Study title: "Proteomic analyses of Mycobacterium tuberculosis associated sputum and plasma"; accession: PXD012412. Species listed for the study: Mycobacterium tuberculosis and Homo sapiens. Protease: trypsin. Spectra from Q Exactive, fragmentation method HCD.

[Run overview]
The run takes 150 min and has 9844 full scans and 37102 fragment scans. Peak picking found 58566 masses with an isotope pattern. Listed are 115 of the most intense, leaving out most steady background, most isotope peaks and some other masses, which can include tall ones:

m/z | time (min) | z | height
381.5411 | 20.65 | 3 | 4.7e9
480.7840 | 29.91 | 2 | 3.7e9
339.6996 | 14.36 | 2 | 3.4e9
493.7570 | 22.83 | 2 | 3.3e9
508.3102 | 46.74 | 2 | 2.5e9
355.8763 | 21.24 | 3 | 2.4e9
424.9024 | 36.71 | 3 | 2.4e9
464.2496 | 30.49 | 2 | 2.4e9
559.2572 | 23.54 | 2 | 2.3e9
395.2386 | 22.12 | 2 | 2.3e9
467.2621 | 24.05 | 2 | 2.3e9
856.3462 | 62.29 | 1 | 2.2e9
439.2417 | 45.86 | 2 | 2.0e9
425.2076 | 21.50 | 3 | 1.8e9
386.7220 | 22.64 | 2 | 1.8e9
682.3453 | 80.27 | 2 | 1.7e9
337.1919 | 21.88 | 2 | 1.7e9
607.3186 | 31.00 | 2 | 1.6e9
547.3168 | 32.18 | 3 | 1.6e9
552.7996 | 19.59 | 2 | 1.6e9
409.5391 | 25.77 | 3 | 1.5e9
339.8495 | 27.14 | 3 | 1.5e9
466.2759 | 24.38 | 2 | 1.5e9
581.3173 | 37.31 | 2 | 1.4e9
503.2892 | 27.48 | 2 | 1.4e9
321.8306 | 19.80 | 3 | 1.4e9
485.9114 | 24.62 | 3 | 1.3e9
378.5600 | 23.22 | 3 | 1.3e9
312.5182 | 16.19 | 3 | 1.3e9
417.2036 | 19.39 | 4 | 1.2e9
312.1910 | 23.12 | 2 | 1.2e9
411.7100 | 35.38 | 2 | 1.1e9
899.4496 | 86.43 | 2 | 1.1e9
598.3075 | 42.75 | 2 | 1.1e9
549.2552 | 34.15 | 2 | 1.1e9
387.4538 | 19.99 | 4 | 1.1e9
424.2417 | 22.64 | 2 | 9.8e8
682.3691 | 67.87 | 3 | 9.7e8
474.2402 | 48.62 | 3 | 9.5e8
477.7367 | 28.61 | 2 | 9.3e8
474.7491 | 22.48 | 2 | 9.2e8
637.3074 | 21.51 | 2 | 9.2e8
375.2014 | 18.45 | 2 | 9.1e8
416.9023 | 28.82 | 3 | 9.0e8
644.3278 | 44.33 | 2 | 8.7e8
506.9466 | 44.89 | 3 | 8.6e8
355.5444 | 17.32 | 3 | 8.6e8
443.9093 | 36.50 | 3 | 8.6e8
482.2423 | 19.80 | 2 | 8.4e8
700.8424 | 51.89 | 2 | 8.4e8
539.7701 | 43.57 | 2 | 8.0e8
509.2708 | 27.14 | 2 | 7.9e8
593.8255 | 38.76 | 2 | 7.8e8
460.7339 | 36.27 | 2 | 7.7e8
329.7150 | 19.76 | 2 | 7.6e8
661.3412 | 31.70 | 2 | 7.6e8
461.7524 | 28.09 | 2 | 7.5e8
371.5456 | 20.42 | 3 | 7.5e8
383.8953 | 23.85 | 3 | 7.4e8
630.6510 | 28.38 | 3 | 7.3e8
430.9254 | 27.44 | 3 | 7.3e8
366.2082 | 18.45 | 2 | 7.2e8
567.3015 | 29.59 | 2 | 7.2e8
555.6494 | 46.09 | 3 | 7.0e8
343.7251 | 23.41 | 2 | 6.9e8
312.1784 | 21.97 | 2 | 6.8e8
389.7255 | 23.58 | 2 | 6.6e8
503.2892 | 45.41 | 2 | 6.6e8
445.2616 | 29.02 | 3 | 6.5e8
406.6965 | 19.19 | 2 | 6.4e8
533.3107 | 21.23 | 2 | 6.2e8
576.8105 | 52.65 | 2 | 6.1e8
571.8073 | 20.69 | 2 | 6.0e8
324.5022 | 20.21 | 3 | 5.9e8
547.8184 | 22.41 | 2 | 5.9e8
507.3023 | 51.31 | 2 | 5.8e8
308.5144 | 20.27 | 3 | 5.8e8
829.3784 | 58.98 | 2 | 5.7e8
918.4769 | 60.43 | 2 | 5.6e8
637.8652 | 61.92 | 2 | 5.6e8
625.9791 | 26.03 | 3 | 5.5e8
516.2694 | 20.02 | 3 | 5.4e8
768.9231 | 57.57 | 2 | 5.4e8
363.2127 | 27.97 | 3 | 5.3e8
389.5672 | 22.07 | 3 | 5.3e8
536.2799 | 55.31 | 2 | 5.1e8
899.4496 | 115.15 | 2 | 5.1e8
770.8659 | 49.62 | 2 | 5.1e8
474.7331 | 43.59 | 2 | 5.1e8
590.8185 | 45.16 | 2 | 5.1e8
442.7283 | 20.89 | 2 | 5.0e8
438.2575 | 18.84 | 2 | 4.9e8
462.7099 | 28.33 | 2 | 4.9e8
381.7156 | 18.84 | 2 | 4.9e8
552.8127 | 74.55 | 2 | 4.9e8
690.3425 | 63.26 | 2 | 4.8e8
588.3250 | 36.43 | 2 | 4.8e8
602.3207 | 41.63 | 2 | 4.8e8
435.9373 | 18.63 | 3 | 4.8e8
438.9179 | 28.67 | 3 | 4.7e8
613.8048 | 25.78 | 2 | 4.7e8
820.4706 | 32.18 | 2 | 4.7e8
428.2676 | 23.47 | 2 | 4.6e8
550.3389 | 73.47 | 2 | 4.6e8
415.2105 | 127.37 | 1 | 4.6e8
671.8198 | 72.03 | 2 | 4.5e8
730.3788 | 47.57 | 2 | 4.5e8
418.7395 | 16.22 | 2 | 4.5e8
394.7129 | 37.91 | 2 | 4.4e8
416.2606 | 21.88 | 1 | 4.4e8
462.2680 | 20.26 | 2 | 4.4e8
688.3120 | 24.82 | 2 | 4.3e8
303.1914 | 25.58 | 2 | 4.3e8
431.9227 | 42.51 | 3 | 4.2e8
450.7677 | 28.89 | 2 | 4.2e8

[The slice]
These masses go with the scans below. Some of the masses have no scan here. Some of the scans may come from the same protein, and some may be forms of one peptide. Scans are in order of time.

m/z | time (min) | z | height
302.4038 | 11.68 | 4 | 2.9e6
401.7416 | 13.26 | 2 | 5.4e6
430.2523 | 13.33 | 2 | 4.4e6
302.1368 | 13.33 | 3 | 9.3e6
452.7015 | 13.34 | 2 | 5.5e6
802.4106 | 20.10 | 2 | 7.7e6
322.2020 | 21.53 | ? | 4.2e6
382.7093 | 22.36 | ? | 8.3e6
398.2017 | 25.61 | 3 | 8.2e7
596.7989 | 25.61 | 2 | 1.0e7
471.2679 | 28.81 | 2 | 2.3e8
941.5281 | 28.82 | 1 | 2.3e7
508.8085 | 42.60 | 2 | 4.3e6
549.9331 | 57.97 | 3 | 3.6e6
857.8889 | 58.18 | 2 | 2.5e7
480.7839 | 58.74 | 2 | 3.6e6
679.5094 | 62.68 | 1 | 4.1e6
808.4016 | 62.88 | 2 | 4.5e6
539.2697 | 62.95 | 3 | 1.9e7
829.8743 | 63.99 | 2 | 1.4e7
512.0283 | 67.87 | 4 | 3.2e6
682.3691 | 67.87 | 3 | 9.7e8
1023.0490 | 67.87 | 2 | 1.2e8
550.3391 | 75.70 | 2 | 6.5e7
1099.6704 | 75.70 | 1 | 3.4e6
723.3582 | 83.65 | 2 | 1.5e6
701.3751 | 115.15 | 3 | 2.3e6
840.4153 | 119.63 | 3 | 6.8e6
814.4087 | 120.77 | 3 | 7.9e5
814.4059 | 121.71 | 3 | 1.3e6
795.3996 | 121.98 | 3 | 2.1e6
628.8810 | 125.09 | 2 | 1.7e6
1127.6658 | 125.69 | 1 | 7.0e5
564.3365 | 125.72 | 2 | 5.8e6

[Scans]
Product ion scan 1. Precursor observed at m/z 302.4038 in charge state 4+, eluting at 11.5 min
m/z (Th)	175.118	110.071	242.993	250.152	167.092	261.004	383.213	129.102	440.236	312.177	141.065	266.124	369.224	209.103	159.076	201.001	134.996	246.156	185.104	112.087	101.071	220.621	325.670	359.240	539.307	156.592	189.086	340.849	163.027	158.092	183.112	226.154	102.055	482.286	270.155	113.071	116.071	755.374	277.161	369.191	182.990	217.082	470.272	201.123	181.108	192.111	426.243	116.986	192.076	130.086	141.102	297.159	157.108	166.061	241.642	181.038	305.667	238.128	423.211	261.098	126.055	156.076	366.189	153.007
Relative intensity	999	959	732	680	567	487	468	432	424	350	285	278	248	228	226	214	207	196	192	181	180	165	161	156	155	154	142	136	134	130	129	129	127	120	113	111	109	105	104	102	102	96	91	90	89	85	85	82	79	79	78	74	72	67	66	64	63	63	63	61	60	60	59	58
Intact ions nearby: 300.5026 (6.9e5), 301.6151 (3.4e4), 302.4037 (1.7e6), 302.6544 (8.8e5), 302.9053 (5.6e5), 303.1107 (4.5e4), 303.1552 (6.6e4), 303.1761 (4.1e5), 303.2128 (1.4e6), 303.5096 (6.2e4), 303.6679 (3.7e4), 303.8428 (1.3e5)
Ions assigned: 175.118 (y1) | 185.104 (y2++) | 440.236 (y3) | 220.621 (y3++) | 539.307 (y4) | 270.155 (y4++) | 755.374 (y6) | 340.849 (y8+++) | 157.108 (y1-H2O) | 158.092 (y1-NH3) | 423.211 (y3-NH3) | 325.670 (y5-H2O++) | 369.191 (y6-H2O++) | 159.076 (a2) | 102.055 (imm E) | 110.071 (imm H) | 112.087 (imm R-NH3)
ID: DAHKSEVAH[Carbamidomethyl]R [0.40] or DAHKSE[Carbamidomethyl]VAHR [0.15] or DAH[Carbamidomethyl]KSEVAHR [0.05]
Localization is not certain.
Protein: Albumin (ALB, P02768), if the peptide is right

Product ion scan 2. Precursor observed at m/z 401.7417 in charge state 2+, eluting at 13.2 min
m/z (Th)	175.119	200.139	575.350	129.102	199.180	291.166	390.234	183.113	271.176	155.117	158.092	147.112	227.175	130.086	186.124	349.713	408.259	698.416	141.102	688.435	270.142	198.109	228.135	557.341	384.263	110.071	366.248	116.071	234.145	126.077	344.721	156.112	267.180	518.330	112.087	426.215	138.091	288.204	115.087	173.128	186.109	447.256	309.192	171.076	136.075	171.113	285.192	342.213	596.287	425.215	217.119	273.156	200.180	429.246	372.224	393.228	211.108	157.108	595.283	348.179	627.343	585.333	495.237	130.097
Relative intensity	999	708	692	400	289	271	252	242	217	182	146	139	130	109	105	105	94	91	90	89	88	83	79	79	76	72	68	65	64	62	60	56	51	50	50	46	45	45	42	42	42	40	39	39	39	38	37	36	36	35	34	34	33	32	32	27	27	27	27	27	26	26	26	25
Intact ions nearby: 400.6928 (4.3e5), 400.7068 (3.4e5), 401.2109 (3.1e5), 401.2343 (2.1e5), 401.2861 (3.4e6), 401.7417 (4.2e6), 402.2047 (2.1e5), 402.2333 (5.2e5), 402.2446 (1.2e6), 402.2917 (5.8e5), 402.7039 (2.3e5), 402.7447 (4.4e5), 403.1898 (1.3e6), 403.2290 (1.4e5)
Ions assigned: 147.112 (y1) | 234.145 (y2) | 291.166 (y3) | 390.234 (y4) | 518.330 (y5) | 575.350 (y6) | 688.435 (y7) | 344.721 (y7++) | 228.135 (b2) | 129.102 (y1-H2O) | 130.086 (y1-NH3) | 217.119 (y2-NH3) | 273.156 (y3-H2O) | 372.224 (y4-H2O) | 557.341 (y6-H2O) | 211.108 (b2-NH3) | 200.139 (a2) | 393.228 (p-NH3++) | 285.192 (GKV internal) | 342.213 (GKVG internal)
ID: NLGKVGSK [0.99]
Protein: Albumin (ALB, P02768)

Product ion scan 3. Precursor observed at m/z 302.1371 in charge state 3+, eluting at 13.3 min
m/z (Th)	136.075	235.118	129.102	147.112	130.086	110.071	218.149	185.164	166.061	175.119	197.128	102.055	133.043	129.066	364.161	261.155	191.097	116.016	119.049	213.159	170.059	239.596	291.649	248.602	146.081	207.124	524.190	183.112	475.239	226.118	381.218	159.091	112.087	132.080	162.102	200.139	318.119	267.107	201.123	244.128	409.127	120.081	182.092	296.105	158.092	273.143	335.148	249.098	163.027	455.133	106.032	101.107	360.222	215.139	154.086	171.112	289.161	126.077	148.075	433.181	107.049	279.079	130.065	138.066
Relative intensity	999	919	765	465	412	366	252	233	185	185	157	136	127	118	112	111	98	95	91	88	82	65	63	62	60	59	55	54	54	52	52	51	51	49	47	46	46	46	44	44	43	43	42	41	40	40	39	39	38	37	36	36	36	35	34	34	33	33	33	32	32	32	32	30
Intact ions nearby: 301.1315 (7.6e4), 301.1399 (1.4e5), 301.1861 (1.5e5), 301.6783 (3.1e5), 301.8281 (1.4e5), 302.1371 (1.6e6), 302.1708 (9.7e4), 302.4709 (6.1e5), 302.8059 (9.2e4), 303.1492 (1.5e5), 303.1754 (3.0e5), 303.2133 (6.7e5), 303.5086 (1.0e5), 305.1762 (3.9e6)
Ions assigned: 147.112 (y1) | 218.149 (y2) | 235.118 (b2) | 364.161 (b3) | 524.190 (b4) | 129.102 (y1-H2O) | 130.086 (y1-NH3) | 200.139 (y2-H2O) | 201.123 (y2-NH3) | 207.124 (a2) | 249.098 (HE-H2O internal) | 267.107 (HE internal) | 101.107 (imm K) | 102.055 (imm E) | 110.071 (imm H) | 133.043 (imm C(cam)) | 136.075 (imm Y)
ID: PHEC[Carbamidomethyl]YAK [0.95]
Protein: Albumin (ALB, P02768)

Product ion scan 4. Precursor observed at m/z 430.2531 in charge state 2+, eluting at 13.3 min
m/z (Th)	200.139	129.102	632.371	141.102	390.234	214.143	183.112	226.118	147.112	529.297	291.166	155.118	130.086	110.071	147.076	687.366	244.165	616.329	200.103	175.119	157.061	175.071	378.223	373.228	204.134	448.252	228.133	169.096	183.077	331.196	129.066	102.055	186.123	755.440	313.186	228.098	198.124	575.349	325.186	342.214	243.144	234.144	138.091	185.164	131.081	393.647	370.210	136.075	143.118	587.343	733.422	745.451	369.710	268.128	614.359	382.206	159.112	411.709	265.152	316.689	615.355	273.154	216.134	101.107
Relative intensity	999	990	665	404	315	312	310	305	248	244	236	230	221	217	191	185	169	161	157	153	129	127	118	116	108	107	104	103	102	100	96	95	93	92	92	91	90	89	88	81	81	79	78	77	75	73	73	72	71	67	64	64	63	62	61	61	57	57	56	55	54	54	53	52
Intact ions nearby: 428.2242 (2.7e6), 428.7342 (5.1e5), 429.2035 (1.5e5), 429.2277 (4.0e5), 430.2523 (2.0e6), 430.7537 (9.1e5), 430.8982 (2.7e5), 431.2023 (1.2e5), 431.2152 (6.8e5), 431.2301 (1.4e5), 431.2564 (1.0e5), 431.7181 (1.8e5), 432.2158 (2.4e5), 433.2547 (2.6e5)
Relative to scan 2, this peptide measures about 57.02 Da heavier. The peaks in common include that scan's b2, y1, y2, y3 and y4. Shifted by that mass, divided by the ion's charge: scan 2's y5 to 575.349, y6 to 632.371, y7 to 745.451, y7++ to 373.228.
Ions assigned: 147.112 (y1) | 234.144 (y2) | 291.166 (y3) | 390.234 (y4) | 575.349 (y5) | 632.371 (y6) | 316.689 (y6++) | 745.451 (y7) | 373.228 (y7++) | 228.133 (b2) | 129.102 (y1-H2O) | 130.086 (y1-NH3) | 216.134 (y2-H2O) | 273.154 (y3-H2O) | 614.359 (y6-H2O) | 268.128 (b3-NH3) | 200.139 (a2) | 342.214 (GK[Carbamidomethyl]V internal) | 101.107 (imm K)
ID: NLGK[Carbamidomethyl]VGSK [0.90]
Protein: Albumin (ALB, P02768)

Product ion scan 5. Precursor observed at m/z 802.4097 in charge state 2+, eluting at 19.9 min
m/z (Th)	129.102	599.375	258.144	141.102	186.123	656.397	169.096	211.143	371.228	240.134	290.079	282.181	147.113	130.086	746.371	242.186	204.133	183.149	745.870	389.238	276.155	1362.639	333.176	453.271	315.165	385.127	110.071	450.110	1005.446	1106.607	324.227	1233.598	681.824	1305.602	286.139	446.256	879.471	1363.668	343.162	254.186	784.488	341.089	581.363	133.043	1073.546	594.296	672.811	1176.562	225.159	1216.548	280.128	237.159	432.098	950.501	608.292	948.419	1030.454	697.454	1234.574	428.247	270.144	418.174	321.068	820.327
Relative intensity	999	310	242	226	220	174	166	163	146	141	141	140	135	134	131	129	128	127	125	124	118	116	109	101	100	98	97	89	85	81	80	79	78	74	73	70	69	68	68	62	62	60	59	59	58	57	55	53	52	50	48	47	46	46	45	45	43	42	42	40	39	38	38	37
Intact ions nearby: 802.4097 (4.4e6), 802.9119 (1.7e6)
Ions assigned: 147.113 (y1) | 276.155 (y2) | 389.238 (y3) | 599.375 (y5) | 784.488 (y6) | 1073.546 (y8) | 1233.598 (y9) | 1362.639 (y10) | 681.824 (y10++) | 745.870 (y11++) | 242.186 (b2) | 371.228 (b3) | 820.327 (b6) | 1005.446 (b7) | 608.292 (b9++) | 129.102 (y1-H2O) | 130.086 (y1-NH3) | 258.144 (y2-H2O) | 581.363 (y5-H2O) | 1216.548 (y9-NH3) | 672.811 (y10-H2O++) | 225.159 (b2-NH3) | 324.227 (PLL internal) | 418.174 (KEC[Carbamidomethyl] internal) | 432.098 (EC[Carbamidomethyl]C[Carbamidomethyl]-H2O internal) | 450.110 (EC[Carbamidomethyl]C[Carbamidomethyl] internal) | 453.271 (PLLE internal) | 133.043 (imm C(cam)) | 746.371 (y11++ isotope)
ID: LKEC[Carbamidomethyl]C[Carbamidomethyl]EK[Carbamidomethyl]PLLEK [0.70]
Protein: Albumin (ALB, P02768), if the peptide is right

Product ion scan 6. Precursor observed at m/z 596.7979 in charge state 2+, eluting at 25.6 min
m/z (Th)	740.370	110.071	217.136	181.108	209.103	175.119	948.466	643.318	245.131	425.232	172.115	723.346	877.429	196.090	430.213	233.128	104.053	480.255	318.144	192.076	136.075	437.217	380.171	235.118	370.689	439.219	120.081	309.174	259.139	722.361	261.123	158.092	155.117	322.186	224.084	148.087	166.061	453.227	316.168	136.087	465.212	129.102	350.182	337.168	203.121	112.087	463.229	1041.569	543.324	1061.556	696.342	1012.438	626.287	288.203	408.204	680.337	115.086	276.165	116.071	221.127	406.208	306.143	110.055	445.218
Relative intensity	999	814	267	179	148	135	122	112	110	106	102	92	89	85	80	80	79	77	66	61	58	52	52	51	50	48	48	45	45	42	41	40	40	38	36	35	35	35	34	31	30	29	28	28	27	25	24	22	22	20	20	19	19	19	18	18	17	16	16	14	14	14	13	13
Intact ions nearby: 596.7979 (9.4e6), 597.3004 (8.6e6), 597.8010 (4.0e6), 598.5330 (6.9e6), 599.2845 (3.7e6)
Ions assigned: 175.119 (y1) | 276.165 (y2) | 480.255 (y4) | 643.318 (y5) | 740.370 (y6) | 370.689 (y6++) | 877.429 (y7) | 439.219 (y7++) | 948.466 (y8) | 1061.556 (y9) | 245.131 (b2) | 316.168 (b3) | 453.227 (b4) | 158.092 (y1-NH3) | 259.139 (y2-NH3) | 406.208 (y3-NH3) | 463.229 (y4-NH3) | 626.287 (y5-NH3) | 722.361 (y6-H2O) | 723.346 (y6-NH3) | 430.213 (y7-H2O++) | 217.136 (a2) | 425.232 (a4) | 181.108 (AH-CO internal) | 209.103 (AH internal) | 233.128 (PY-CO internal) | 235.118 (HP internal) | 261.123 (PY internal) | 306.143 (GFT internal) | 318.144 (PYG internal) | 322.186 (LAH internal) | 465.212 (PYGF internal) | 104.053 (imm M) | 110.071 (imm H) | 112.087 (imm R-NH3) | 120.081 (imm F) | 136.075 (imm Y)
ID: MLAHPYGFTR [0.99]
Protein: Alpha-amylase 1A (AMY1A, P0DUB6) (or a close relative)

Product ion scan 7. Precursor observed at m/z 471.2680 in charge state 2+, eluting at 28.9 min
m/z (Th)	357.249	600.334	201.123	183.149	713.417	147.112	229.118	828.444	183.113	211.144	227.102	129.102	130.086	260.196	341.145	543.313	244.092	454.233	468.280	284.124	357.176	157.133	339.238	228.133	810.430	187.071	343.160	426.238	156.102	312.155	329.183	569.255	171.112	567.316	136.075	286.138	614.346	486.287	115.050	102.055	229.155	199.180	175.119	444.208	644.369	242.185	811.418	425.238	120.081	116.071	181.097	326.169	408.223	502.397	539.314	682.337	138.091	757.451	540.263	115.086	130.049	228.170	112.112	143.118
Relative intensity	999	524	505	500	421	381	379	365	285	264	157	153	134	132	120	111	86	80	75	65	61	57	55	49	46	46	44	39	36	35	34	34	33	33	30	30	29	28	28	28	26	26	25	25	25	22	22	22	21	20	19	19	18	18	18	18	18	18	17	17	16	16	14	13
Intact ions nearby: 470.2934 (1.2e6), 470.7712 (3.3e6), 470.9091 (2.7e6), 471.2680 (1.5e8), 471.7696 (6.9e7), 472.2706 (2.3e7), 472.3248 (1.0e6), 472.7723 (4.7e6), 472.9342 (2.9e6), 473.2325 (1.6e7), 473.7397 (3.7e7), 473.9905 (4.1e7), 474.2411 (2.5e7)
Ions assigned: 147.112 (y1) | 260.196 (y2) | 357.249 (y3) | 486.287 (y4) | 543.313 (y5) | 600.334 (y6) | 713.417 (y7) | 828.444 (y8) | 229.118 (b2) | 682.337 (b7) | 129.102 (y1-H2O) | 130.086 (y1-NH3) | 242.185 (y2-H2O) | 339.238 (y3-H2O) | 468.280 (y4-H2O) | 810.430 (y8-H2O) | 811.418 (y8-NH3) | 201.123 (a2) | 115.050 (GG internal) | 143.118 (LG-CO internal) | 171.112 (LG internal) | 183.149 (PI-CO internal) | 187.071 (GE internal) | 211.144 (PI internal) | 227.102 (EP internal) | 228.133 (LGG internal) | 244.092 (GGE internal) | 284.124 (GEP internal) | 286.138 (DLG internal) | 341.145 (GGEP internal) | 343.160 (DLGG internal) | 357.176 (LGGE internal) | 102.055 (imm E)
ID: IDLGGEPIK [0.99]
Protein: Alpha-amylase 1A (AMY1A, P0DUB6) (or a close relative)

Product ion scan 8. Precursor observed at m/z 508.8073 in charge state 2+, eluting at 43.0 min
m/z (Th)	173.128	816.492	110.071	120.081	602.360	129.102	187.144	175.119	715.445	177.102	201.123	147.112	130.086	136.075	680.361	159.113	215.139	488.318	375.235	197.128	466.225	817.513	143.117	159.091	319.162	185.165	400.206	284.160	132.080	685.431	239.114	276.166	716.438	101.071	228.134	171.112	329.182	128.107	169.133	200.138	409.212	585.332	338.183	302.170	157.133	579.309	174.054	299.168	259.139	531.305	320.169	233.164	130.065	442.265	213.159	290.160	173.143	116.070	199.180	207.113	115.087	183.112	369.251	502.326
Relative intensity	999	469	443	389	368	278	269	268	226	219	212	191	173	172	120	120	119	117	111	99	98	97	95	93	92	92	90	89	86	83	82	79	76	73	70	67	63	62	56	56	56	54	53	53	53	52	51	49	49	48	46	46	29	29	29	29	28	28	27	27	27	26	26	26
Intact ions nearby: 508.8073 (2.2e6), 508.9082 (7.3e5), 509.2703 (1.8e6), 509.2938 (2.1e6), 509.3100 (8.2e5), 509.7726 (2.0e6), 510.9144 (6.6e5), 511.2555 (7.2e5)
Ions assigned: 175.119 (y1) | 276.166 (y2) | 375.235 (y3) | 488.318 (y4) | 602.360 (y5) | 715.445 (y6) | 816.492 (y7) | 201.123 (b2) | 302.170 (b3) | 259.139 (y2-NH3) | 585.332 (y5-NH3) | 183.112 (b2-H2O) | 284.160 (b3-H2O) | 173.128 (a2) | 329.182 (TLN internal) | 442.265 (LTLN internal)
ID: SLTLNLVTR [0.99]
Protein: Polymeric immunoglobulin receptor (PIGR, P01833)

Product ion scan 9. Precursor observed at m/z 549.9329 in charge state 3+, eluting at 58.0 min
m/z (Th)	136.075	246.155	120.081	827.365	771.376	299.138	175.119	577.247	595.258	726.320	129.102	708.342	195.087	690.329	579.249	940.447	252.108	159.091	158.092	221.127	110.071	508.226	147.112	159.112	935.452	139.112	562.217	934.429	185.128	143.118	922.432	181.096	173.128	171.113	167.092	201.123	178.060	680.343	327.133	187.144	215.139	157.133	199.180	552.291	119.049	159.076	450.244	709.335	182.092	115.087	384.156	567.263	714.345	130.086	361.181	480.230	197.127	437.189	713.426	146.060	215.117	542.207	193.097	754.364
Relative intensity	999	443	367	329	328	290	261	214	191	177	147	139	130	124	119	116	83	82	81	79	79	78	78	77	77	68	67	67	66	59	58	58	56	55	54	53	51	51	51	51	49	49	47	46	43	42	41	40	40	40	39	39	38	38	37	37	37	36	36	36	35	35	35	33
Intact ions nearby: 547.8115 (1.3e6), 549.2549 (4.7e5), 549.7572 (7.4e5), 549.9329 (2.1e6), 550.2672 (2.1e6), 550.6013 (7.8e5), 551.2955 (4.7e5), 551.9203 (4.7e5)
Ions assigned: 175.119 (y1) | 246.155 (y2) | 361.181 (y3) | 181.096 (y3++) | 579.249 (y4) | 726.320 (y5) | 827.365 (y6) | 940.447 (y7) | 195.087 (b2) | 252.108 (b3) | 437.189 (b6) | 508.226 (b7) | 595.258 (b8) | 708.342 (b9) | 158.092 (y1-NH3) | 922.432 (y7-H2O) | 577.247 (b8-H2O) | 690.329 (b9-H2O) | 167.092 (a2) | 480.230 (a7) | 567.263 (a8) | 680.343 (a9) | 159.076 (AS internal) | 173.128 (SI-CO internal) | 187.144 (LT-CO internal) | 197.127 (LT-H2O internal) | 201.123 (SI internal) | 215.139 (LT internal) | 110.071 (imm H) | 120.081 (imm F) | 159.091 (imm W)
ID: GHGAGGASILTFW[Dioxidation]DAR [0.90]
Protein: Alpha-amylase 1A (AMY1A, P0DUB6) (or a close relative)

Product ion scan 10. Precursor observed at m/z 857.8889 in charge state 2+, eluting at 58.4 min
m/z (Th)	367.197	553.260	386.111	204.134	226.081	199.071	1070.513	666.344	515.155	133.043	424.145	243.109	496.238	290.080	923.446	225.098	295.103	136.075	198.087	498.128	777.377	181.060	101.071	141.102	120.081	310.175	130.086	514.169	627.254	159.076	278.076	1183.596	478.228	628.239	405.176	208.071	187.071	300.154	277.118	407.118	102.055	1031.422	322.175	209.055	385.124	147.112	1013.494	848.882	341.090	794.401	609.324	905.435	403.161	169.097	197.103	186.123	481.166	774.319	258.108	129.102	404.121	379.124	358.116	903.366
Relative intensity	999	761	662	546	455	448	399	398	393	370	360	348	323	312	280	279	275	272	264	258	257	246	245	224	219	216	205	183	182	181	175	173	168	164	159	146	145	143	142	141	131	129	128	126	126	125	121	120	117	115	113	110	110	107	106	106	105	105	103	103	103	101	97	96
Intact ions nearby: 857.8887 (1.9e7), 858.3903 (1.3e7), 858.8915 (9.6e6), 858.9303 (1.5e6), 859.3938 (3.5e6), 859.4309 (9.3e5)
Ions assigned: 147.112 (y1) | 310.175 (y2) | 496.238 (y3) | 553.260 (y4) | 666.344 (y5) | 794.401 (y6) | 923.446 (y7) | 1070.513 (y8) | 1183.596 (y9) | 243.109 (b2) | 129.102 (y1-H2O) | 130.086 (y1-NH3) | 478.228 (y3-H2O) | 777.377 (y6-NH3) | 905.435 (y7-H2O) | 225.098 (b2-H2O) | 226.081 (b2-NH3) | 385.124 (b3-H2O) | 386.111 (b3-NH3) | 514.169 (b4-H2O) | 515.155 (b4-NH3) | 627.254 (b5-H2O) | 628.239 (b5-NH3) | 774.319 (b6-H2O) | 903.366 (b7-H2O) | 1031.422 (b8-H2O) | 101.071 (a1) | 848.882 (p-H2O++) | 258.108 (EQ internal) | 277.118 (FE internal) | 290.080 (C[Carbamidomethyl]E internal) | 403.161 (C[Carbamidomethyl]EL internal) | 404.121 (NC[Carbamidomethyl]E internal) | 405.176 (FEQ internal) | 102.055 (imm E) | 120.081 (imm F) | 133.043 (imm C(cam)) | 136.075 (imm Y)
ID: QNC[Carbamidomethyl]ELFEQLGE[Carbamidomethyl]YK [0.70]
Protein: Albumin (ALB, P02768), if the peptide is right

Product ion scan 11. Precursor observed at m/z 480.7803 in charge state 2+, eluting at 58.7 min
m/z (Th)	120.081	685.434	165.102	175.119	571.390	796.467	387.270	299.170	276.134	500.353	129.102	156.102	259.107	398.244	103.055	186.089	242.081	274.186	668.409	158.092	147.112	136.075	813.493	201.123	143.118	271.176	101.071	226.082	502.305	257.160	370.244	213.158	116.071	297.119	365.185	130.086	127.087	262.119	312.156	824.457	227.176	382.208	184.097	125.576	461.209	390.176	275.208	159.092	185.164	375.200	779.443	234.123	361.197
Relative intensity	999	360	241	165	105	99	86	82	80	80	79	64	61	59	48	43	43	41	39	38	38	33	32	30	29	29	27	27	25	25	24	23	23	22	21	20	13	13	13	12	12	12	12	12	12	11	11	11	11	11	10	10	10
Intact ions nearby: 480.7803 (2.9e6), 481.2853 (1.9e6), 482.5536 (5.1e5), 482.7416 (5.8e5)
Ions assigned: 175.119 (y1) | 274.186 (y2) | 387.270 (y3) | 500.353 (y4) | 571.390 (y5) | 685.434 (y6) | 813.493 (y7) | 276.134 (b2) | 390.176 (b3) | 461.209 (b4) | 158.092 (y1-NH3) | 257.160 (y2-NH3) | 370.244 (y3-NH3) | 668.409 (y6-NH3) | 796.467 (y7-NH3) | 259.107 (b2-NH3) | 185.164 (IV-CO internal) | 186.089 (NA internal) | 213.158 (IV internal) | 227.176 (LI internal) | 299.170 (NAL internal) | 101.071 (imm Q) | 120.081 (imm F)
ID: FQNALIVR [0.45] or FQNALLVR [0.45]
Mass alone cannot separate the I and L versions.
Protein: Albumin (ALB, P02768)

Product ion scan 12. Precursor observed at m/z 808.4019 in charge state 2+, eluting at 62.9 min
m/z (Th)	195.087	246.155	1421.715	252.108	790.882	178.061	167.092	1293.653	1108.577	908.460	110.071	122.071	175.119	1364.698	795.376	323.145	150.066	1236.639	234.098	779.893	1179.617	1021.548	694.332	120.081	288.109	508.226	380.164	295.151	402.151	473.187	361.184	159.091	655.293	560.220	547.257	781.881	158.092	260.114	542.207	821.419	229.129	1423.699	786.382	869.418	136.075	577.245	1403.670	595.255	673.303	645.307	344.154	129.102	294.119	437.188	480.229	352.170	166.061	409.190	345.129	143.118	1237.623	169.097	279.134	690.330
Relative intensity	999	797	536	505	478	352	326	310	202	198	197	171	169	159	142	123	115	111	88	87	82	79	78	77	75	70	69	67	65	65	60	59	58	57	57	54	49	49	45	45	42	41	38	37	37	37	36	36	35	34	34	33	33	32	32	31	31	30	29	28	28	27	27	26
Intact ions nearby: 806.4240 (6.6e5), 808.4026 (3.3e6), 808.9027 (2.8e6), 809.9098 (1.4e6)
Relative to scan 9, this peptide measures about 31.99 Da lighter. Recurring here: scan 9's b2, b3, b6, b7, b8, y1, y2 and y3. Moved by the same mass: that scan's y4 to 547.257, y5 to 694.332, y6 to 795.376, y7 to 908.460.
Ions assigned: 175.119 (y1) | 246.155 (y2) | 361.184 (y3) | 547.257 (y4) | 694.332 (y5) | 795.376 (y6) | 908.460 (y7) | 1021.548 (y8) | 1108.577 (y9) | 1179.617 (y10) | 1236.639 (y11) | 1293.653 (y12) | 1364.698 (y13) | 1421.715 (y14) | 779.893 (y15++) | 195.087 (b2) | 252.108 (b3) | 323.145 (b4) | 380.164 (b5) | 437.188 (b6) | 508.226 (b7) | 595.255 (b8) | 821.419 (b10) | 158.092 (y1-NH3) | 229.129 (y2-NH3) | 344.154 (y3-NH3) | 234.098 (b3-H2O) | 577.245 (b8-H2O) | 690.330 (b9-H2O) | 1237.623 (b13-H2O) | 167.092 (a2) | 295.151 (a4) | 352.170 (a5) | 480.229 (a7) | 110.071 (imm H) | 120.081 (imm F) | 159.091 (imm W)
ID: GHGAGGASILTFWDAR [0.99]
Protein: Alpha-amylase 1A (AMY1A, P0DUB6) (or a close relative)

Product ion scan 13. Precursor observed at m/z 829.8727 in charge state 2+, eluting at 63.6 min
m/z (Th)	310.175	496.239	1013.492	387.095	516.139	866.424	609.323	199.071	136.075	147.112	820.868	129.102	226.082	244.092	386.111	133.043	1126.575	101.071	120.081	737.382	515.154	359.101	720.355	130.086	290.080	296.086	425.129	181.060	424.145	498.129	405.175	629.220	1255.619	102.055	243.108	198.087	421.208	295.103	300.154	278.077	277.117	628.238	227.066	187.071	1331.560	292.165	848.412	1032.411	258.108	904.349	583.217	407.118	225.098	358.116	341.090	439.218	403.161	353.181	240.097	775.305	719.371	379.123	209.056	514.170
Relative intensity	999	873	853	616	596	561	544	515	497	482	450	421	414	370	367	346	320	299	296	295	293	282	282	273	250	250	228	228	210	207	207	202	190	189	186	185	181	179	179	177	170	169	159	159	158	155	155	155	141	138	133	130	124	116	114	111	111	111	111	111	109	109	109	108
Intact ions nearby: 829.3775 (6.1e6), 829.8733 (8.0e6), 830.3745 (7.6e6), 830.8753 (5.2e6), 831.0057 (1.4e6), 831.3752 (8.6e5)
Ions assigned: 147.112 (y1) | 310.175 (y2) | 439.218 (y3) | 496.239 (y4) | 609.323 (y5) | 737.382 (y6) | 866.424 (y7) | 1013.492 (y8) | 1126.575 (y9) | 1255.619 (y10) | 244.092 (b2) | 129.102 (y1-H2O) | 130.086 (y1-NH3) | 292.165 (y2-H2O) | 421.208 (y3-H2O) | 719.371 (y6-H2O) | 720.355 (y6-NH3) | 848.412 (y7-H2O) | 226.082 (b2-H2O) | 227.066 (b2-NH3) | 386.111 (b3-H2O) | 387.095 (b3-NH3) | 515.154 (b4-H2O) | 516.139 (b4-NH3) | 628.238 (b5-H2O) | 629.220 (b5-NH3) | 775.305 (b6-H2O) | 904.349 (b7-H2O) | 1032.411 (b8-H2O) | 1331.560 (b11-H2O) | 101.071 (a1) | 820.868 (p-H2O++) | 187.071 (GE internal) | 240.097 (EQ-H2O internal) | 258.108 (EQ internal) | 277.117 (FE internal) | 290.080 (C[Carbamidomethyl]E internal) | 300.154 (LGE internal) | 403.161 (C[Carbamidomethyl]EL internal) | 405.175 (FEQ internal) | 102.055 (imm E) | 120.081 (imm F) | 133.043 (imm C(cam)) | 136.075 (imm Y)
ID: QN[Deamidated]C[Carbamidomethyl]ELFEQLGEYK [0.99]
Protein: Albumin (ALB, P02768)

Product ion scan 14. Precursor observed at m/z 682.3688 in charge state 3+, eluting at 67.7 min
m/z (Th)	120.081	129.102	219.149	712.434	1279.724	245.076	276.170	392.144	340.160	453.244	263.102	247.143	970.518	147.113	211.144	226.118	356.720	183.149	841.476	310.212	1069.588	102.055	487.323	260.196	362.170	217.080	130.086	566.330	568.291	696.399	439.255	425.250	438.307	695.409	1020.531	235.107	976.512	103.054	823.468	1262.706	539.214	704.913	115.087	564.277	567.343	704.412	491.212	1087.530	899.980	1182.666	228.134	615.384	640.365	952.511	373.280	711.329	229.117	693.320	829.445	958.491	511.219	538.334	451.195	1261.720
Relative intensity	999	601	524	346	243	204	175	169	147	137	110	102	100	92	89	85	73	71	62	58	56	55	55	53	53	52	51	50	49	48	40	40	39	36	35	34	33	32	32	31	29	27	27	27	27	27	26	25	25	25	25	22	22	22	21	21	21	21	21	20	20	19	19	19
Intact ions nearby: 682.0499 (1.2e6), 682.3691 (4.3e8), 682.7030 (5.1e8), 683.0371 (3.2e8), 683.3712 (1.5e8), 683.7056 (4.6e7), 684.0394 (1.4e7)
Ions assigned: 147.113 (y1) | 260.196 (y2) | 373.280 (y3) | 487.323 (y4) | 615.384 (y5) | 712.434 (y6) | 356.720 (y6++) | 841.476 (y7) | 970.518 (y8) | 1069.588 (y9) | 1182.666 (y10) | 1279.724 (y11) | 640.365 (y11++) | 704.412 (y12++) | 899.980 (y15++) | 247.143 (b2) | 362.170 (b3) | 491.212 (b4) | 976.512 (b8) | 129.102 (y1-H2O) | 130.086 (y1-NH3) | 695.409 (y6-NH3) | 823.468 (y7-H2O) | 952.511 (y8-H2O) | 1261.720 (y11-H2O) | 1262.706 (y11-NH3) | 219.149 (a2) | 183.149 (PL-CO internal) | 211.144 (PL internal) | 217.080 (DE-CO internal) | 226.118 (PQ internal) | 228.134 (NL internal) | 229.117 (VE internal) | 235.107 (FD-CO internal) | 245.076 (DE internal) | 263.102 (FD internal) | 276.170 (FK internal) | 310.212 (PLV internal) | 340.160 (PQN internal) | 392.144 (FDE internal) | 438.307 (KPLV internal) | 439.255 (PLVE internal) | 453.244 (PQNL internal) | 539.214 (FDEF internal) | 566.330 (PQNLI internal) | 102.055 (imm E) | 120.081 (imm F) | 704.913 (y12++ isotope)
ID: VFDEFKPLVEEPQNLIK [0.99]
Protein: Albumin (ALB, P02768)

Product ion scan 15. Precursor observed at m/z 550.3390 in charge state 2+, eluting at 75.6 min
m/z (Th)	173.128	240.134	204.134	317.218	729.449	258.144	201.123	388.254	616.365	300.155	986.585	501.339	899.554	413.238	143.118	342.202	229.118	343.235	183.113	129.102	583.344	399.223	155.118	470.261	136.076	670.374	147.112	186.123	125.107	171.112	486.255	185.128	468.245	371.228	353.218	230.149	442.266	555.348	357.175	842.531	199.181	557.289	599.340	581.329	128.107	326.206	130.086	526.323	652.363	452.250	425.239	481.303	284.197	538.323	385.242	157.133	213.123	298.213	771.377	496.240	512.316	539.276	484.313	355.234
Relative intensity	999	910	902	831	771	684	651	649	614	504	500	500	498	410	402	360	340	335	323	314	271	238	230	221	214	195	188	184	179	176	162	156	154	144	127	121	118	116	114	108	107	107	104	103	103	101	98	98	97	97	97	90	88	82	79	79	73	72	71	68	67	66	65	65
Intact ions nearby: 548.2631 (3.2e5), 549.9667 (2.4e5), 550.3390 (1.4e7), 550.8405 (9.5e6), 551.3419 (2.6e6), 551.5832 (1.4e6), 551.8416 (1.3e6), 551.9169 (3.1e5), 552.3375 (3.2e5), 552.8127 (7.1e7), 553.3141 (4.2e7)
Ions assigned: 147.112 (y1) | 204.134 (y2) | 317.218 (y3) | 388.254 (y4) | 501.339 (y5) | 616.365 (y6) | 729.449 (y7) | 842.531 (y8) | 899.554 (y9) | 986.585 (y10) | 201.123 (b2) | 258.144 (b3) | 371.228 (b4) | 484.313 (b5) | 599.340 (b6) | 129.102 (y1-H2O) | 130.086 (y1-NH3) | 186.123 (y2-H2O) | 183.113 (b2-H2O) | 240.134 (b3-H2O) | 353.218 (b4-H2O) | 581.329 (b6-H2O) | 173.128 (a2) | 230.149 (a3) | 343.235 (a4) | 143.118 (GL-CO internal) | 157.133 (LA-CO internal) | 171.112 (GL internal) | 185.128 (LA internal) | 229.118 (LD internal) | 284.197 (GLL internal) | 298.213 (LAL internal) | 300.155 (DLA internal) | 342.202 (LLD internal) | 355.234 (LALG internal) | 399.223 (GLLD internal) | 413.238 (LDLA internal)
ID: LSGLLDLALGK [0.99]
Protein: Alpha-amylase 1A (AMY1A, P0DUB6)

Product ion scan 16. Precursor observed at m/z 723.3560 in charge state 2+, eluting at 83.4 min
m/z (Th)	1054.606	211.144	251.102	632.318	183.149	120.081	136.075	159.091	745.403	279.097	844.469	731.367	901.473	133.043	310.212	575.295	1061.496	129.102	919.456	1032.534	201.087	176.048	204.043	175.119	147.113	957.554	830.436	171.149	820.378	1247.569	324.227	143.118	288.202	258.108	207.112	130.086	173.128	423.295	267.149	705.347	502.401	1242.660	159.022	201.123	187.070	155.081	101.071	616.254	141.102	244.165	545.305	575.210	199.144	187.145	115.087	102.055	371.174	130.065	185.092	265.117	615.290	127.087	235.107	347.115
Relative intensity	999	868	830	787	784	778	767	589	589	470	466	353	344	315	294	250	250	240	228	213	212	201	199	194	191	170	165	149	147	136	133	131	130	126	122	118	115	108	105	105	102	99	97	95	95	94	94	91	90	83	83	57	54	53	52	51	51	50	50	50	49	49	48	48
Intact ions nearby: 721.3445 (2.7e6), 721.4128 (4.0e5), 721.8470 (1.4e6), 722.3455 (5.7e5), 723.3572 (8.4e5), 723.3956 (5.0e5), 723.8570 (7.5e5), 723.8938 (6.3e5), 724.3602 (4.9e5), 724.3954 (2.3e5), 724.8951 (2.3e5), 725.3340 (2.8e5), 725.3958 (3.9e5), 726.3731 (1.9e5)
Ions assigned: 175.119 (y1) | 288.202 (y2) | 545.305 (y4) | 731.367 (y6) | 830.436 (y7) | 901.473 (y8) | 1061.496 (y9) | 1247.569 (y10) | 199.144 (b2) | 615.290 (y10-H2O++) | 171.149 (a2) | 101.071 (imm Q) | 102.055 (imm E) | 133.043 (imm C(cam)) | 159.091 (imm W)
ID: VVWC[Carbamidomethyl]AVGEQELR [0.90]
Protein: Lactotransferrin (LTF, P02788)

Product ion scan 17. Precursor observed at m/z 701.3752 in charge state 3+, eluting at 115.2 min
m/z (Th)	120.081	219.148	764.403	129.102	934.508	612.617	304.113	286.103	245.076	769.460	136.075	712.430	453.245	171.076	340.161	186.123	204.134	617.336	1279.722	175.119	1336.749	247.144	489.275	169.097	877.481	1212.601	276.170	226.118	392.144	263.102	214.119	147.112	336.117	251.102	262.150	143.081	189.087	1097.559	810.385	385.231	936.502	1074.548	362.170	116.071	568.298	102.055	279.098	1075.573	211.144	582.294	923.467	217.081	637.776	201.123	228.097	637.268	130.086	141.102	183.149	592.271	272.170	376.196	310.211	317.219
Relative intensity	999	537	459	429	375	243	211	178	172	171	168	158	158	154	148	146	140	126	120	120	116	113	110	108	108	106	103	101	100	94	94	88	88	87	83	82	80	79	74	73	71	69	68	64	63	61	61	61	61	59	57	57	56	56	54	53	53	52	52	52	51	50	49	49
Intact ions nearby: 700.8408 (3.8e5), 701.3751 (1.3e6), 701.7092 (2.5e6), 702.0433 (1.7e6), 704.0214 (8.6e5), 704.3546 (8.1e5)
Ions assigned: none
ID: unknown

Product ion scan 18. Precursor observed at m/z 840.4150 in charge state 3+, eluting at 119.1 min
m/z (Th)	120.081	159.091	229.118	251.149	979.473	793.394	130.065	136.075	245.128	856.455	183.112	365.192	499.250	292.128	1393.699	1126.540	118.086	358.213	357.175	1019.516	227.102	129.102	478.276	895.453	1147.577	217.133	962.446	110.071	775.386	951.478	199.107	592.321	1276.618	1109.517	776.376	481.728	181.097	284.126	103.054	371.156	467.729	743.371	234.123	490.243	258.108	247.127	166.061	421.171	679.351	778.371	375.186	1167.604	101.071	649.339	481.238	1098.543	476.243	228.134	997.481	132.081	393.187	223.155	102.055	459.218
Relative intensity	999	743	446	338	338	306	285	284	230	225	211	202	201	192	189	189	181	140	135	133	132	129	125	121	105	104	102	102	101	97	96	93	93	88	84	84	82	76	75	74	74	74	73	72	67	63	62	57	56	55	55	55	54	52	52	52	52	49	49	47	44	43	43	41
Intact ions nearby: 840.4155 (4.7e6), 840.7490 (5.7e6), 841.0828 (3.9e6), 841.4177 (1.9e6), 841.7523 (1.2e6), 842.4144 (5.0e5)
Ions assigned: 118.086 (y1) | 247.127 (y2) | 375.186 (y3) | 895.453 (y7) | 1167.604 (y10) | 1393.699 (y12) | 251.149 (b2) | 365.192 (b3) | 478.276 (b4) | 592.321 (b5) | 679.351 (b6) | 793.394 (b7) | 979.473 (b8) | 490.243 (b8++) | 1126.540 (b9) | 229.118 (y2-H2O) | 357.175 (y3-H2O) | 775.386 (b7-H2O) | 962.446 (b8-NH3) | 481.238 (b8-H2O++) | 481.728 (b8-NH3++) | 1109.517 (b9-NH3) | 223.155 (a2) | 951.478 (a8) | 1098.543 (a9) | 199.107 (PE-CO internal) | 217.133 (FP-CO internal) | 227.102 (PE internal) | 228.134 (NL internal) | 245.128 (FP internal) | 258.108 (QE internal) | 284.126 (PEG internal) | 292.128 (YQ internal) | 358.213 (PFI internal) | 371.156 (PEGS internal) | 421.171 (YQE internal) | 499.250 (PEGSK internal) | 778.371 (PFIYQE internal) | 101.071 (imm Q) | 102.055 (imm E) | 110.071 (imm H) | 120.081 (imm F) | 136.075 (imm Y) | 159.091 (imm W)
ID: LHNLNSNWFPEGSKPFIYQEV [0.99]
Protein: Alpha-amylase 1A (AMY1A, P0DUB6)

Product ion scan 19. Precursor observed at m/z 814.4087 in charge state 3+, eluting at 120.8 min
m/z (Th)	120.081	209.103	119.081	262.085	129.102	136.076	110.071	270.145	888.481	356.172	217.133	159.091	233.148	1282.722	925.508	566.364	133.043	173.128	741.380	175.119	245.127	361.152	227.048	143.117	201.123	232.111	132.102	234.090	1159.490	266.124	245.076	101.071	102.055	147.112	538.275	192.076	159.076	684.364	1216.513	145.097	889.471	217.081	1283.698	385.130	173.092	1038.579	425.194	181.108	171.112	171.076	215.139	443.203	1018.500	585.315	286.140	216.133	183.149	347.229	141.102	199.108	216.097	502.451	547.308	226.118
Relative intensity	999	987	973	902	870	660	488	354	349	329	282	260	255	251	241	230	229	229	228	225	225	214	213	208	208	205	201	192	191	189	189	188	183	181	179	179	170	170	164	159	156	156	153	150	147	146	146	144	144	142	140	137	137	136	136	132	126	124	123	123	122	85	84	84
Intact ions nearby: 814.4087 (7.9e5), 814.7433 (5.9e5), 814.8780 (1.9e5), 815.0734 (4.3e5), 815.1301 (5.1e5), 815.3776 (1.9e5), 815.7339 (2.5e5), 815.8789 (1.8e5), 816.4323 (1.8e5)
Ions assigned: 132.102 (y1) | 347.229 (y3) | 547.308 (y5) | 741.380 (y6) | 925.508 (y8) | 1038.579 (y9) | 1282.722 (y11) | 209.103 (b2) | 356.172 (b3) | 443.203 (b4) | 1159.490 (b11) | 425.194 (b4-H2O) | 538.275 (b5-H2O) | 181.108 (a2) | 102.055 (imm E) | 110.071 (imm H) | 120.081 (imm F)
ID: AHFSISNSAEDPFIAIH[Carbamidomethyl]AESKL [0.35]
Protein: Alpha-amylase 1A (AMY1A, P0DUB6) (or a close relative), if the peptide is right

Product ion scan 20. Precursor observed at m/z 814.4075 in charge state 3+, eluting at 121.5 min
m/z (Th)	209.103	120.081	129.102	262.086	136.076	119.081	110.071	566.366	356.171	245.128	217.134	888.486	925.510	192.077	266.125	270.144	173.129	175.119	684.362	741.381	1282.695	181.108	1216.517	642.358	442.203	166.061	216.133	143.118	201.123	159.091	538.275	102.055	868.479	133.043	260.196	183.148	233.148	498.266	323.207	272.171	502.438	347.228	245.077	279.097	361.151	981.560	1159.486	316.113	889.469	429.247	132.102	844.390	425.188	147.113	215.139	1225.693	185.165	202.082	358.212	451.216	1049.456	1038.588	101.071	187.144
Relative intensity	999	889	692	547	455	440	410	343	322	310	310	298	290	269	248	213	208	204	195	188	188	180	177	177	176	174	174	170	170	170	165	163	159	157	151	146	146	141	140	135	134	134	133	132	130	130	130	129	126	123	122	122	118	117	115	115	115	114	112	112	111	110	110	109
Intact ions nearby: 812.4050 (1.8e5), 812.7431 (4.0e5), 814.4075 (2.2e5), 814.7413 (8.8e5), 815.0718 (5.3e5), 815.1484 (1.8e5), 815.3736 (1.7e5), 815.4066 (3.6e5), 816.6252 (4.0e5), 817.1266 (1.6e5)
Ions assigned: 132.102 (y1) | 260.196 (y2) | 347.228 (y3) | 741.381 (y6) | 925.510 (y8) | 1038.588 (y9) | 1282.695 (y11) | 209.103 (b2) | 356.171 (b3) | 844.390 (b8) | 1159.486 (b11) | 425.188 (b4-H2O) | 538.275 (b5-H2O) | 181.108 (a2) | 316.113 (AED internal) | 358.212 (PFI internal) | 429.247 (PFIA internal) | 102.055 (imm E) | 110.071 (imm H) | 120.081 (imm F)
ID: AHFSISNSAEDPFIAIH[Carbamidomethyl]AESKL [0.15] or AHFSISNSAE[Carbamidomethyl]DPFIAIHAESKL [0.10] or AHFSISNSAEDPFIAIHAE[Carbamidomethyl]SKL [0.05]
Localization is not certain.
Protein: Alpha-amylase 1A (AMY1A, P0DUB6) (or a close relative), if the peptide is right

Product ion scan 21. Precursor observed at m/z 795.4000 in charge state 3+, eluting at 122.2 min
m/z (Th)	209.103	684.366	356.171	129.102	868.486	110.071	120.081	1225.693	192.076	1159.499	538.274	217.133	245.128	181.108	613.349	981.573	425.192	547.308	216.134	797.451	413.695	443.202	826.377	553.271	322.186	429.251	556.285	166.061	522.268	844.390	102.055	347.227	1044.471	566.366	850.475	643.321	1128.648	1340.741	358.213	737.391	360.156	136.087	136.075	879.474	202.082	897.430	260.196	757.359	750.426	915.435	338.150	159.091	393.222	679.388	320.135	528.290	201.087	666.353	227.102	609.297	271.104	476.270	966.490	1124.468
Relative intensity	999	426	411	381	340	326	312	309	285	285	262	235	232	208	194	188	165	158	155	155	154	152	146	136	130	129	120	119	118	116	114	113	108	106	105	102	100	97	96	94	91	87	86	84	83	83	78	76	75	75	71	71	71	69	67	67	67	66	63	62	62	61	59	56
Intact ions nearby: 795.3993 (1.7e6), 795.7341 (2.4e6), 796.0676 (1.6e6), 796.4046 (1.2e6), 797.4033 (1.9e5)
Ions assigned: 260.196 (y2) | 347.227 (y3) | 476.270 (y4) | 547.308 (y5) | 684.366 (y6) | 797.451 (y7) | 868.486 (y8) | 981.573 (y9) | 1128.648 (y10) | 1225.693 (y11) | 613.349 (y11++) | 209.103 (b2) | 356.171 (b3) | 443.202 (b4) | 556.285 (b5) | 643.321 (b6) | 757.359 (b7) | 844.390 (b8) | 915.435 (b9) | 1044.471 (b10) | 1159.499 (b11) | 666.353 (y6-H2O) | 850.475 (y8-H2O) | 425.192 (b4-H2O) | 538.274 (b5-H2O) | 826.377 (b8-H2O) | 413.695 (b8-H2O++) | 181.108 (a2) | 528.290 (a5) | 201.087 (AE internal) | 202.082 (SN internal) | 216.134 (SK internal) | 217.133 (PF-CO internal) | 245.128 (PF internal) | 322.186 (AIH internal) | 358.213 (PFI internal) | 360.156 (DPF internal) | 393.222 (AIHA internal) | 429.251 (PFIA internal) | 679.388 (PFIAIH internal) | 102.055 (imm E) | 110.071 (imm H) | 120.081 (imm F)
ID: AHFSISNSAEDPFIAIHAESKL [0.99]
Protein: Alpha-amylase 1A (AMY1A, P0DUB6) (or a close relative)

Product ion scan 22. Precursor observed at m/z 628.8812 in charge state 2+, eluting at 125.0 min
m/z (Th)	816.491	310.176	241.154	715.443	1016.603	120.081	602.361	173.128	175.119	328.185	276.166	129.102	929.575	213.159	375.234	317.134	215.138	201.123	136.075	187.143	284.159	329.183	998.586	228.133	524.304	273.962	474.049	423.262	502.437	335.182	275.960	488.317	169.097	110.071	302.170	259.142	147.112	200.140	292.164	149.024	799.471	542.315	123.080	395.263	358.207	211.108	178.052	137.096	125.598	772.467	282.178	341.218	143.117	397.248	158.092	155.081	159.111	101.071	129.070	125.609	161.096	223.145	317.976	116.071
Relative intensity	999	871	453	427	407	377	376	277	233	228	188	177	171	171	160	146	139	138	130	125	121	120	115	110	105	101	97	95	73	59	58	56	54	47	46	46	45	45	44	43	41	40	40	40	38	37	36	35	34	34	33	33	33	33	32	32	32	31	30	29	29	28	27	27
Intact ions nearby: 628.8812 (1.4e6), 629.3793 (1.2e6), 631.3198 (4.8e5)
Compared with scan 8, this peptide measures about 240.15 Da heavier. The peaks in common include scan 8's y1, y2, y3, y4, y5, y6 and y7. Moved by the same mass: that scan's b3 to 542.315 (b5 here).
Ions assigned: 175.119 (y1) | 276.166 (y2) | 375.234 (y3) | 488.317 (y4) | 602.361 (y5) | 715.443 (y6) | 816.491 (y7) | 929.575 (y8) | 1016.603 (y9) | 241.154 (b2) | 328.185 (b3) | 542.315 (b5) | 158.092 (y1-NH3) | 259.142 (y2-NH3) | 358.207 (y3-NH3) | 799.471 (y7-NH3) | 223.145 (b2-H2O) | 310.176 (b3-H2O) | 423.262 (b4-H2O) | 524.304 (b5-H2O) | 213.159 (a2) | 173.128 (SL-CO internal) | 187.143 (LT-CO internal) | 200.140 (LN-CO internal) | 201.123 (SL internal) | 215.138 (LT internal) | 228.133 (LN internal) | 284.159 (SLT-H2O internal) | 302.170 (SLT internal) | 329.183 (TLN internal) | 341.218 (LNL internal)
ID: [Formyl]-LVSLTLNLVTR [0.80]
Protein: Polymeric immunoglobulin receptor (PIGR, P01833), if the peptide is right

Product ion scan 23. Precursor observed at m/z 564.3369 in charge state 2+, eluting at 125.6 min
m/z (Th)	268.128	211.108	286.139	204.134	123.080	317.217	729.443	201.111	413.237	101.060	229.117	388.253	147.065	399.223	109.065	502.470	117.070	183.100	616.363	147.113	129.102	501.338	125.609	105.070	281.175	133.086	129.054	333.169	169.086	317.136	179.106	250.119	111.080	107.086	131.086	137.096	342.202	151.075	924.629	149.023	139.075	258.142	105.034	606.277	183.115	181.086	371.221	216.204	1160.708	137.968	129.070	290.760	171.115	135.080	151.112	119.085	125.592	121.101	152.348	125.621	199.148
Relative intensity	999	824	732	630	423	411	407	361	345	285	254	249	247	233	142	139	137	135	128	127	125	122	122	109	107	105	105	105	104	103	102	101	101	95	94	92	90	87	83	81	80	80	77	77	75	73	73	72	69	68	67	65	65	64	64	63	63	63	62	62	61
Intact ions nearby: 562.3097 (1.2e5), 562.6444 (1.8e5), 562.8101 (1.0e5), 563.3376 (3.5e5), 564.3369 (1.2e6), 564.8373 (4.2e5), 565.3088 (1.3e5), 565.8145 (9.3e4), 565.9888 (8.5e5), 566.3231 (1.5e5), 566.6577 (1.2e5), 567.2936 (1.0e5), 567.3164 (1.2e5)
Relative to scan 15, this peptide measures about 28.00 Da heavier. Recurring here: scan 15's y1, y2, y3, y4, y5, y6 and y7. Shifted by that mass: scan 15's b2 to 229.117, b3 to 286.139, b4 to 399.223.
Ions assigned: 147.113 (y1) | 204.134 (y2) | 317.217 (y3) | 388.253 (y4) | 501.338 (y5) | 616.363 (y6) | 729.443 (y7) | 229.117 (b2) | 286.139 (b3) | 399.223 (b4) | 129.102 (y1-H2O) | 211.108 (b2-H2O) | 268.128 (b3-H2O) | 258.142 (a3) | 342.202 (LLD internal) | 413.237 (LDLA internal)
ID: [Formyl]-LSGLLDLALGK [0.90]
Protein: Alpha-amylase 1A (AMY1A, P0DUB6)

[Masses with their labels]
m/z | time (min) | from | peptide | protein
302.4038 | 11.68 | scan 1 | DAHKSEVAH[Carbamidomethyl]R (only a guess) | ALB, if the peptide is right
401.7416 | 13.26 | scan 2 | NLGKVGSK | ALB
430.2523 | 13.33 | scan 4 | NLGK[Carbamidomethyl]VGSK | ALB
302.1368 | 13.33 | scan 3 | PHEC[Carbamidomethyl]YAK | ALB
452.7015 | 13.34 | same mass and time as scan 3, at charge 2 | PHEC[Carbamidomethyl]YAK | ALB
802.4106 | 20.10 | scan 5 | LKEC[Carbamidomethyl]C[Carbamidomethyl]EK[Carbamidomethyl]PLLEK (uncertain) | ALB, if the peptide is right
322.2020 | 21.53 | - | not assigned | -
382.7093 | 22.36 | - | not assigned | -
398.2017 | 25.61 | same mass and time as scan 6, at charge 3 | MLAHPYGFTR | AMY1A (or a close relative)
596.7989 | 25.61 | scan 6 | MLAHPYGFTR | AMY1A (or a close relative)
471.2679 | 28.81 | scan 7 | IDLGGEPIK | AMY1A (or a close relative)
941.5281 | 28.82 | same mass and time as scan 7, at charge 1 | IDLGGEPIK | AMY1A (or a close relative)
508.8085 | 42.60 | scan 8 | SLTLNLVTR | PIGR
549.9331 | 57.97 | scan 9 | GHGAGGASILTFW[Dioxidation]DAR | AMY1A (or a close relative)
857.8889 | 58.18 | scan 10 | QNC[Carbamidomethyl]ELFEQLGE[Carbamidomethyl]YK (uncertain) | ALB, if the peptide is right
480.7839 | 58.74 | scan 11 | FQNALIVR (I or L uncertain) | ALB
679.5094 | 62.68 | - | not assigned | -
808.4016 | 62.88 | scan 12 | GHGAGGASILTFWDAR | AMY1A (or a close relative)
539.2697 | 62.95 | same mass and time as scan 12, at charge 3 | GHGAGGASILTFWDAR | AMY1A (or a close relative)
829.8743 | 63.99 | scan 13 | QN[Deamidated]C[Carbamidomethyl]ELFEQLGEYK | ALB
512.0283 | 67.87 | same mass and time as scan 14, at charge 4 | VFDEFKPLVEEPQNLIK | ALB
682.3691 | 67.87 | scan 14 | VFDEFKPLVEEPQNLIK | ALB
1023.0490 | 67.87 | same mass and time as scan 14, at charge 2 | VFDEFKPLVEEPQNLIK | ALB
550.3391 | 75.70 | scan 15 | LSGLLDLALGK | AMY1A
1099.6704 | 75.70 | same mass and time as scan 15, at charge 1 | LSGLLDLALGK | AMY1A
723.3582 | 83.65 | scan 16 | VVWC[Carbamidomethyl]AVGEQELR | LTF
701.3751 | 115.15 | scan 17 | not assigned | -
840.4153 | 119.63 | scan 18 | LHNLNSNWFPEGSKPFIYQEV | AMY1A
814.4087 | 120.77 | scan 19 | AHFSISNSAEDPFIAIH[Carbamidomethyl]AESKL (only a guess) | AMY1A (or a close relative), if the peptide is right
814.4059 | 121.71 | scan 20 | AHFSISNSAEDPFIAIH[Carbamidomethyl]AESKL (only a guess) | AMY1A (or a close relative), if the peptide is right
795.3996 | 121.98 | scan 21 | AHFSISNSAEDPFIAIHAESKL | AMY1A (or a close relative)
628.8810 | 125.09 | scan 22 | [Formyl]-LVSLTLNLVTR (uncertain) | PIGR, if the peptide is right
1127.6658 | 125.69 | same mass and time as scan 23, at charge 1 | [Formyl]-LSGLLDLALGK | AMY1A
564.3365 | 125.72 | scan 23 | [Formyl]-LSGLLDLALGK | AMY1A

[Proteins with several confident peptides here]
- Scans 2, 3, 4, 11, 13 and 14: 5 peptides of Albumin (ALB, P02768). These scans cover residues 390-434 and 453-460 of its 609 residues. Scans 1, 5 and 10 may belong here too.
- Scans 6, 7, 9, 12, 15, 18, 21 and 23: 6 peptides of Alpha-amylase 1A (AMY1A, P0DUB6). These scans cover residues 177-187, 229-258, 319-334, 343-352 and 490-511 of its 511 residues. 4 of the peptides could also come from a close relative. Scans 19 and 20 may belong here too.